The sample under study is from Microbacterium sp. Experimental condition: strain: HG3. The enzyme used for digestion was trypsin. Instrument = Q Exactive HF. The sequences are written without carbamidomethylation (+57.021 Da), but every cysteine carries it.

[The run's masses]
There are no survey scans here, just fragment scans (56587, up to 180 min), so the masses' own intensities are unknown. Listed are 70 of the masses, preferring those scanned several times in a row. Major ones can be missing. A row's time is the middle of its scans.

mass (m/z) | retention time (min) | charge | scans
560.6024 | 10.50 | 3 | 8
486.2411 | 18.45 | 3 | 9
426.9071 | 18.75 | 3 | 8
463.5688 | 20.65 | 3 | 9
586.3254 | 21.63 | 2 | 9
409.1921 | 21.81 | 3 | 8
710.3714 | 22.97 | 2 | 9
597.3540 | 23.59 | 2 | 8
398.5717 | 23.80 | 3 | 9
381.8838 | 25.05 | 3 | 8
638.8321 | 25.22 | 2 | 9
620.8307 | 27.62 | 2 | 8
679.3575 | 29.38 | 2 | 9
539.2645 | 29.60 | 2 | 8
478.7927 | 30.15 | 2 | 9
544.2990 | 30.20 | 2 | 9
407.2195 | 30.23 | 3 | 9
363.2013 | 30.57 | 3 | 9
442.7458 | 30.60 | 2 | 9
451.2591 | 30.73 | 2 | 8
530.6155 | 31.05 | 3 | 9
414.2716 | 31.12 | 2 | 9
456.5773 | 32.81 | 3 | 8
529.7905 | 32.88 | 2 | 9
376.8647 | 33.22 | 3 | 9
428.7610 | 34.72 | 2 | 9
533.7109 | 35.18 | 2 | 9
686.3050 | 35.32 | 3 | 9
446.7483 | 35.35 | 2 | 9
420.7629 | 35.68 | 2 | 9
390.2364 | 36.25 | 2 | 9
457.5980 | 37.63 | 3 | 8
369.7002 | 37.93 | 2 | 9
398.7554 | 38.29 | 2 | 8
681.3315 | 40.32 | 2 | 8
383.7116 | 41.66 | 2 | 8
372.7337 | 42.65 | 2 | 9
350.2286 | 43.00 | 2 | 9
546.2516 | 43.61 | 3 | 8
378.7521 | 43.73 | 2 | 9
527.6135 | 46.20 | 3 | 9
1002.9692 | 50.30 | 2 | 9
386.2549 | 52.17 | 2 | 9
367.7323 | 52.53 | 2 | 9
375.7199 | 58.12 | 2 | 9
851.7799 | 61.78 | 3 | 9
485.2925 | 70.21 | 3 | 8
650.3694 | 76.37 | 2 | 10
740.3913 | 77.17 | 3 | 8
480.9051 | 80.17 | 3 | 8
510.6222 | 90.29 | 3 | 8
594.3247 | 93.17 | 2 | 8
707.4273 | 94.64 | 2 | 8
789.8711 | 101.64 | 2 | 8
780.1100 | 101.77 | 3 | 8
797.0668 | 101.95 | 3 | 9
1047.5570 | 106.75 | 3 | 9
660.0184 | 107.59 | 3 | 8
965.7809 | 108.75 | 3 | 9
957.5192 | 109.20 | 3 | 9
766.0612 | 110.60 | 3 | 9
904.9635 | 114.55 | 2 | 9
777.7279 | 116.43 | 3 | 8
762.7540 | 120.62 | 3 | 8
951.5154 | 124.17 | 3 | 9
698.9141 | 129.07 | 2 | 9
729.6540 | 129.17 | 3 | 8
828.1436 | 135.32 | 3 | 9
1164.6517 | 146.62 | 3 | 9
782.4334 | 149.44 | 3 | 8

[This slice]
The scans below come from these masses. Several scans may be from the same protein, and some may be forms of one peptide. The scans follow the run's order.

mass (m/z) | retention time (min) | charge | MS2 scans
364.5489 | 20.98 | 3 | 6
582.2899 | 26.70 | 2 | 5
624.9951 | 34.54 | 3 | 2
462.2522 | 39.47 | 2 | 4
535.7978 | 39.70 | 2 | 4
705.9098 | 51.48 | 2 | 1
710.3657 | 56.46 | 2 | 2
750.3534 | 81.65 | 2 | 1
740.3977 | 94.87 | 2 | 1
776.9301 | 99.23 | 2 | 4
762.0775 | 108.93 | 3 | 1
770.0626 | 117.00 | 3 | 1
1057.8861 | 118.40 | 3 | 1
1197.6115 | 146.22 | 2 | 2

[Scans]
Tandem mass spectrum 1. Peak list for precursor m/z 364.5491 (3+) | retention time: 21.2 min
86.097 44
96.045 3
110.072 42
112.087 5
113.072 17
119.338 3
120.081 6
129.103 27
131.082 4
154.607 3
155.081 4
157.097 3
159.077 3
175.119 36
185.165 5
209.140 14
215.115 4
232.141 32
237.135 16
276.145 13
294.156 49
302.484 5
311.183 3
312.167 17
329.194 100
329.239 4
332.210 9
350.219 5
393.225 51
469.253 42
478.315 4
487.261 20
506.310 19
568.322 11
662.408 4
Ions assigned: 175.119 y1 +R, 232.141 y2 +G, 329.194 y3 +P, 487.261 y5 +GT, 157.097 b2 +GV, 294.156 b3 +H, 393.225 b4 +V, 506.310 b5 +I, 215.115 y2-NH3, 311.183 y3-H2O, 312.167 y3-NH3, 469.253 y5-H2O, 568.322 y6-H2O, 276.145 b3-H2O, 129.103 a2, 478.315 a5, 131.082 internal GT-CO, 155.081 internal PG, 159.077 internal GT, 209.140 internal VH-CO, 237.135 internal VH, 350.219 internal HVI, 86.097 imm L/I, 110.072 imm H, 112.087 imm R-NH3
Putative IDs:
* GVHVIVGTPGR (prob. 0.99)
From: ATP-dependent RNA helicase DeaD (deaD, A0A4Y4B6P1, Microbacterium maritypicum)

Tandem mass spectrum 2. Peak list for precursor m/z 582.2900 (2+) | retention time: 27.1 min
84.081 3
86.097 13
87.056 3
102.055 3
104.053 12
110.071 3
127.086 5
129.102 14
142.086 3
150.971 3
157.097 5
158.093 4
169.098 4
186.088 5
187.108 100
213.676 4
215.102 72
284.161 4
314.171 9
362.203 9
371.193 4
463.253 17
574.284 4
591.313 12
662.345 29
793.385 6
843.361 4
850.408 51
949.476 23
Ions assigned: 362.203 y4, 463.253 y5 +T, 591.313 y6 +Q, 662.345 y7 +A, 793.385 y8 +M, 850.408 y9 +G, 949.476 y10 +V, 215.102 b2 +DV, 314.171 b3 +V, 371.193 b4 +G, 129.102 y1-H2O, 574.284 y6-NH3, 187.108 a2, 157.097 internal VG, 84.081 imm K-NH3, 104.053 imm M
Putative IDs:
* DVVGMAQTGTGK (prob. 0.99)
From: ATP-dependent RNA helicase DeaD (deaD, A0A4Y4B6P1, Microbacterium maritypicum)

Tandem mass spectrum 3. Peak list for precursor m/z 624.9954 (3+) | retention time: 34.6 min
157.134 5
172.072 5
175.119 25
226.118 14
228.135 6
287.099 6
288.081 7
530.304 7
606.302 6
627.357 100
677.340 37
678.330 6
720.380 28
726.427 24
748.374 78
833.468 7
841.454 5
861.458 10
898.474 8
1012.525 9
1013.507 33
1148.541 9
Ions assigned: 175.119 y1 +R, 530.304 y4 +QVQ, 627.357 y5 +P, 726.427 y6 +V, 841.454 y7 +D, 898.474 y8 +G, 1012.525 y9 +N, 606.302 b6, 677.340 b7 +A, 748.374 b8 +A, 861.458 b9 +I, 720.380 a8, 833.468 a9, 172.072 internal NG, 226.118 internal PQ, 228.135 internal IN, 287.099 internal NGD
Putative IDs:
* ARGYSAAAINGDVPQVQR (prob. 0.99)
From: ATP-dependent RNA helicase DeaD (deaD, A0A4Y4B6P1, Microbacterium maritypicum)

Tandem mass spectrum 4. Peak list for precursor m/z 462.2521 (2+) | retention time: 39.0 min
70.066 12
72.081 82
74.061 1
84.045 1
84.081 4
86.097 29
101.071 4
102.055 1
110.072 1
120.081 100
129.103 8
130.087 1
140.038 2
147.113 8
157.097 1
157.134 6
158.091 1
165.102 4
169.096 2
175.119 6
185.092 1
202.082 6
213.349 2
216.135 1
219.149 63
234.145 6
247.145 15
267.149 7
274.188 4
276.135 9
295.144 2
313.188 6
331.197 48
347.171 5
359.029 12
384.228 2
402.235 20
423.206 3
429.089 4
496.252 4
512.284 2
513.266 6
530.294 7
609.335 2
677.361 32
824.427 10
Ions assigned: 147.113 y1 +K, 234.145 y2 +S, 331.197 y3 +P, 402.235 y4 +A, 530.294 y5 +Q, 677.361 y6 +F, 824.427 y7 +F, 247.145 b2 +VF, 129.103 y1-H2O, 130.087 y1-NH3, 216.135 y2-H2O, 313.188 y3-H2O, 384.228 y4-H2O, 512.284 y5-H2O, 513.266 y5-NH3, 219.149 a2, 157.097 internal PS-CO, 169.096 internal AP, 185.092 internal PS, 267.149 internal FF-CO, 276.135 internal FQ, 295.144 internal FF, 347.171 internal FQA, 70.066 imm P, 72.081 imm V, 84.045 imm Q-NH3, 84.081 imm K-NH3, 101.071 imm Q, 120.081 imm F
Putative IDs:
* VFFQAPSK (prob. 0.99)
From: Oligoribonuclease (orn, A0ACD4B1E9, Microbacterium maritypicum)

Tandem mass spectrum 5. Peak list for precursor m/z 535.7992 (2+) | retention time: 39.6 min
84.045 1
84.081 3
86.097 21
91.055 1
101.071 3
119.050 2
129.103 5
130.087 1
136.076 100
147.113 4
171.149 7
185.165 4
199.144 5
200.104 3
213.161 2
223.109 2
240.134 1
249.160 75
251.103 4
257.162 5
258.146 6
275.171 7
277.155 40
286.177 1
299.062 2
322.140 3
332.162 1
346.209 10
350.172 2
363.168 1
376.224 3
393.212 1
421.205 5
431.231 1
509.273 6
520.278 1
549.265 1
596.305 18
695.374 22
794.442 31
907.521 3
Ions assigned: 147.113 y1 +K, 275.171 y2 +Q, 346.209 y3 +A, 509.273 y4 +Y, 596.305 y5 +S, 695.374 y6 +V, 794.442 y7 +V, 907.521 y8 +L, 277.155 b2 +YL, 376.224 b3 +V, 129.103 y1-H2O, 130.087 y1-NH3, 257.162 y2-H2O, 258.146 y2-NH3, 249.160 a2, 171.149 internal VV-CO, 185.165 internal LV-CO, 199.144 internal VV, 200.104 internal AQ, 213.161 internal LV, 223.109 internal SY-CO, 251.103 internal SY, 286.177 internal VVS, 322.140 internal SYA, 332.162 internal VSY-H2O, 350.172 internal VSY, 363.168 internal YAQ, 84.045 imm Q-NH3, 84.081 imm K-NH3, 86.097 imm L/I, 101.071 imm Q, 136.076 imm Y
Putative IDs:
* YLVVSYAQK (prob. 0.99)
From: ATP-dependent RNA helicase DeaD (deaD, A0A4Y4B6P1, Microbacterium maritypicum)

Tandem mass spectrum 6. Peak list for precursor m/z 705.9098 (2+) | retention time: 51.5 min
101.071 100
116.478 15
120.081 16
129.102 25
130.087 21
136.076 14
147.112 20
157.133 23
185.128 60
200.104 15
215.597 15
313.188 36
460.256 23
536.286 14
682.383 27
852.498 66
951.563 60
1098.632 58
Ions assigned: 147.112 y1 +K, 682.383 y6, 852.498 y8 +AV, 951.563 y9 +V, 1098.632 y10 +F, 185.128 b2 +LA, 313.188 b3 +Q, 460.256 b4 +F, 129.102 y1-H2O, 130.087 y1-NH3, 157.133 a2, 200.104 internal AQ, 101.071 imm Q, 120.081 imm F
Putative IDs:
* LAQFVAVHEVGLK (prob. 0.99)
From: HSP90 family protein (F6W70_03250, A0AAD3X503, Microbacterium maritypicum)

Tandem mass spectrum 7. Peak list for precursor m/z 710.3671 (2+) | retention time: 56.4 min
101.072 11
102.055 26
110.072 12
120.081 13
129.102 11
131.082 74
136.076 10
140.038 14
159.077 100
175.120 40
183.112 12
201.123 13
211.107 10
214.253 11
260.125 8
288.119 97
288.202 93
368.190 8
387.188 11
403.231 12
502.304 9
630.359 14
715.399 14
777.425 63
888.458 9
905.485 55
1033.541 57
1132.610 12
Ions assigned: 175.120 y1 +R, 288.202 y2 +L, 403.231 y3 +D, 502.304 y4 +V, 630.359 y5 +Q, 777.425 y6 +F, 905.485 y7 +Q, 1033.541 y8 +Q, 1132.610 y9 +V, 159.077 b2 +SA, 288.119 b3 +E, 387.188 b4 +V, 888.458 y7-NH3, 131.082 a2, 260.125 a3, 101.072 imm Q, 102.055 imm E, 120.081 imm F
Putative IDs:
* SAEVQQFQVDLR (prob. 0.99)
From: HSP90 family protein (F6W70_03250, A0AAD3X503, Microbacterium maritypicum)

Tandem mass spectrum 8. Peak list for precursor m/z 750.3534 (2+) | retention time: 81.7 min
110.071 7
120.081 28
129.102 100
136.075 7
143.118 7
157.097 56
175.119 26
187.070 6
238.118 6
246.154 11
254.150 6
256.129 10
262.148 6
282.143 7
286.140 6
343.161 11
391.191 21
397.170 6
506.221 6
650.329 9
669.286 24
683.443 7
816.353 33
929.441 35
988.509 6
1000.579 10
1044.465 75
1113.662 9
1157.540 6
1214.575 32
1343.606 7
Ions assigned: 175.119 y1 +R, 262.148 y2 +S, 391.191 y3 +E, 506.221 y4 +D, 669.286 y5 +Y, 816.353 y6 +F, 929.441 y7 +L, 1044.465 y8 +D, 1157.540 y9 +I, 1214.575 y10 +G, 1343.606 y11 +E, 157.097 b2 +GV, 286.140 b3 +E, 343.161 b4 +G, 129.102 a2, 187.070 internal EG, 120.081 imm F, 136.075 imm Y
Putative IDs:
* GVEGIDLFYDESR (prob. 0.99)

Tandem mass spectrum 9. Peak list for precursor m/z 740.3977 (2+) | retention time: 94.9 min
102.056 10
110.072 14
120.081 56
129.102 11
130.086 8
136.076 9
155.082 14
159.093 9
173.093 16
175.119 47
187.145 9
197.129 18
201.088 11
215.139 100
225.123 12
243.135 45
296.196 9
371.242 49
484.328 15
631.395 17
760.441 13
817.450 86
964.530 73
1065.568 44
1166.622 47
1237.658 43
Ions assigned: 175.119 y1 +R, 371.242 y3 +PV, 484.328 y4 +L, 631.395 y5 +F, 760.441 y6 +E, 817.450 y7 +G, 964.530 y8 +F, 1065.568 y9 +T, 1166.622 y10 +T, 1237.658 y11 +A, 243.135 b2 +EL, 225.123 b2-H2O, 102.056 a1, 215.139 a2, 155.082 internal AT-H2O, 173.093 internal AT, 197.129 internal PV, 120.081 imm F
Putative IDs:
* ELATTFGEFLPVR (prob. 0.99)
From: HSP90 family protein (F6W70_03250, A0AAD3X503, Microbacterium maritypicum)

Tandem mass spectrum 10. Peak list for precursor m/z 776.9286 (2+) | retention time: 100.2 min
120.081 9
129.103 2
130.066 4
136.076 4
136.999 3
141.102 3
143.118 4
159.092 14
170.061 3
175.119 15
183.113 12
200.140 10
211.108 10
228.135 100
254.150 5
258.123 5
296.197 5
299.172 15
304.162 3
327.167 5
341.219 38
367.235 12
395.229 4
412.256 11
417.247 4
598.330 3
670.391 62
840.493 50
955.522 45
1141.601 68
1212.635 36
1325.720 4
Ions assigned: 175.119 y1 +R, 304.162 y2 +E, 417.247 y3 +L, 670.391 y6 +PGV, 840.493 y8 +GL, 955.522 y9 +D, 1141.601 y10 +W, 1212.635 y11 +A, 1325.720 y12 +L, 228.135 b2 +LN, 341.219 b3 +L, 412.256 b4 +A, 598.330 b5 +W, 211.108 b2-NH3, 395.229 b4-NH3, 200.140 a2, 254.150 internal PGV, 258.123 internal AW, 299.172 internal NLA, 367.235 internal LPGV, 159.092 imm W
Putative IDs:
* LNLAWDGLPGVLER (prob. 0.99)

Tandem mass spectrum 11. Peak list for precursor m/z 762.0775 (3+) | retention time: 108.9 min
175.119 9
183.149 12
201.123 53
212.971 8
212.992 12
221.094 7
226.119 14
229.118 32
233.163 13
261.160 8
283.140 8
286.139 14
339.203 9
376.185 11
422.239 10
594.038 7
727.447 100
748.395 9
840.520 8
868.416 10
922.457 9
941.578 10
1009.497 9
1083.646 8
Ions assigned: 175.119 y1 +R, 727.447 y7, 840.520 y8 +I, 941.578 y9 +T, 1083.646 y11 +AA, 229.118 b2 +DL, 286.139 b3 +G, 201.123 a2, 221.094 internal GY, 339.203 internal PIQ
Putative IDs:
* DLGYETPSPIQAATIPTLLAGR (prob. 0.90)
From: ATP-dependent RNA helicase DeaD (deaD, A0A4Y4B6P1, Microbacterium maritypicum)

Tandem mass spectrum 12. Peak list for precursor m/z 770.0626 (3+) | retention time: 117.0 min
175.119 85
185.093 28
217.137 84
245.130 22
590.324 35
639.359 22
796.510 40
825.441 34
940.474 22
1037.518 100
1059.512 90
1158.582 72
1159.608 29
Ions assigned: 175.119 y1 +R, 639.359 y5, 825.441 y6 +W, 940.474 y7 +D, 1037.518 y8 +P, 245.130 b2 +ML, 1059.512 b9, 1158.582 b10 +V, 217.137 a2
Putative IDs:
* MLLSERVDDVLPDWAFFVR (prob. 0.90)
From: HSP90 family protein (F6W70_03250, A0AAD3X503, Microbacterium maritypicum)

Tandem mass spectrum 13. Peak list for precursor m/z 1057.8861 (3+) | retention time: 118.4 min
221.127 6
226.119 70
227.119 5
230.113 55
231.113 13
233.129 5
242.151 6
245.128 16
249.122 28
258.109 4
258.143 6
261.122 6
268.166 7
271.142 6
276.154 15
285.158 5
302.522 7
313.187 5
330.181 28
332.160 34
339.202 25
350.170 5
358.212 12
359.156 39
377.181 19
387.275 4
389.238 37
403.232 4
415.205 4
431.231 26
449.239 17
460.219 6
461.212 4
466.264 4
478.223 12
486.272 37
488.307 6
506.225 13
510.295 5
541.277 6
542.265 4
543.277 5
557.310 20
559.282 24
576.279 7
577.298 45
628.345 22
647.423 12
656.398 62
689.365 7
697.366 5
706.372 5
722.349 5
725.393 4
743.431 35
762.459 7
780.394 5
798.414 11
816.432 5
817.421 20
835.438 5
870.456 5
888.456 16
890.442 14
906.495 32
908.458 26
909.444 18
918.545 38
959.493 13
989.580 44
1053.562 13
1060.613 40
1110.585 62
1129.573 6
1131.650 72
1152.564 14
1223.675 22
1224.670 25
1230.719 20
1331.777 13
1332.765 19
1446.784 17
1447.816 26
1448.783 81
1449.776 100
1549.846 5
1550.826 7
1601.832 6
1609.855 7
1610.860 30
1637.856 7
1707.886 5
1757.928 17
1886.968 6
Ions assigned: 276.154 y2 +EK, 389.238 y3 +L, 488.307 y4 +V, 656.398 y6 +PA, 743.431 y7 +S, 906.495 y8 +Y, 1053.562 y9 +F, 1110.585 y10 +G, 1223.675 y11 +L, 1448.783 y13 +PQ, 1549.846 y14 +T, 1707.886 y16 +AS, 449.239 b4, 577.298 b5 +Q, 908.458 b8 +PYA, 1152.564 b10 +PF, 258.143 y2-H2O, 330.181 b3-H2O, 431.231 b4-H2O, 559.282 b5-H2O, 890.442 b8-H2O, 268.166 internal PAV, 271.142 internal QAA, 313.187 internal LQA, 332.160 internal PYA, 339.202 internal PQL, 350.170 internal TFT, 358.212 internal PFL, 377.181 internal FTQ, 460.219 internal QPYA, 486.272 internal PFLQ, 510.295 internal PAVLE, 557.310 internal PFLQA, 576.279 internal PYAPF, 628.345 internal PFLQAA, 689.365 internal PYAPFL, 1224.670 y11 iso1, 1449.776 y13 iso1
Putative IDs:
* VTFTQPYAPFLQAASTPQLGFYSPAVLEK (prob. 0.99)
From: Peptide ABC transporter substrate-binding protein (MLI01_09800, A0A4Y4B2U1, Microbacterium maritypicum)
Probably mixed in: TQEFYDTVAAAGVDLFVIR [z=2] - 230.113 b2, 359.156 b3, 506.225 b4, 647.423 y5, 918.545 y8, 989.580 y9, 1060.613 y10, 1131.650 y11, 1230.719 y12, 1331.777 y13, 1609.855 y15

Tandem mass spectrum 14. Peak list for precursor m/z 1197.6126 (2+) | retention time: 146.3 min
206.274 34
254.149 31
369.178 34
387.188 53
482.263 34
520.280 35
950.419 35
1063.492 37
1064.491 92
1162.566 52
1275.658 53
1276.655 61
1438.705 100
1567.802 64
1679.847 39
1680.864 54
Ions assigned: 520.280 y4, 950.419 y8, 1063.492 y9 +L, 1162.566 y10 +V, 1275.658 y11 +L, 1438.705 y12 +Y, 1679.847 y14 +LQ, 387.188 b4, 254.149 b3-H2O, 369.178 b4-H2O, 482.263 b5-H2O, 1276.655 y11 iso1, 1680.864 y14 iso1
Putative IDs:
* GTLDLSQLQYLVLDEADEMLK (prob. 0.90)
From: ATP-dependent RNA helicase DeaD (deaD, A0A4Y4B6P1, Microbacterium maritypicum)

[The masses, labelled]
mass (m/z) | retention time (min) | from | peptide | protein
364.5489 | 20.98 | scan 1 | GVHVIVGTPGR | deaD
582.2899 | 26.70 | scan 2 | DVVGMAQTGTGK | deaD
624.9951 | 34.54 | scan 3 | ARGYSAAAINGDVPQVQR | deaD
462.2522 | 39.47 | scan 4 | VFFQAPSK | orn
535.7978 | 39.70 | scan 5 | YLVVSYAQK | deaD
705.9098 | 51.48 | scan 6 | LAQFVAVHEVGLK | HSP90 family protein (A0AAD3X503)
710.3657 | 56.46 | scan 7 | SAEVQQFQVDLR | HSP90 family protein (A0AAD3X503)
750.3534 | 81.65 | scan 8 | GVEGIDLFYDESR | -
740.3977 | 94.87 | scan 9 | ELATTFGEFLPVR | HSP90 family protein (A0AAD3X503)
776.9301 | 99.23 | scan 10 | LNLAWDGLPGVLER | -
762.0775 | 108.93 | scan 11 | DLGYETPSPIQAATIPTLLAGR | deaD
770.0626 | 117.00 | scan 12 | MLLSERVDDVLPDWAFFVR | HSP90 family protein (A0AAD3X503)
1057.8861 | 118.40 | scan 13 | VTFTQPYAPFLQAASTPQLGFYSPAVLEK | Peptide ABC transporter substrate-binding protein (A0A4Y4B2U1)
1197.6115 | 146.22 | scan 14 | GTLDLSQLQYLVLDEADEMLK | deaD

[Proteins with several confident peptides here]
- Scans 1, 2, 3, 5, 11 and 14: 6 peptides of ATP-dependent RNA helicase DeaD (deaD, A0A4Y4B6P1, Microbacterium maritypicum). These scans cover residues 30-63, 132-142, 150-170, 231-239 and 274-291 of its 608 residues.
- Scans 6, 7, 9 and 12: 4 peptides of HSP90 family protein (F6W70_03250, A0AAD3X503, Microbacterium maritypicum). These scans cover residues 9-20, 186-198, 277-295 and 344-356 of its 614 residues.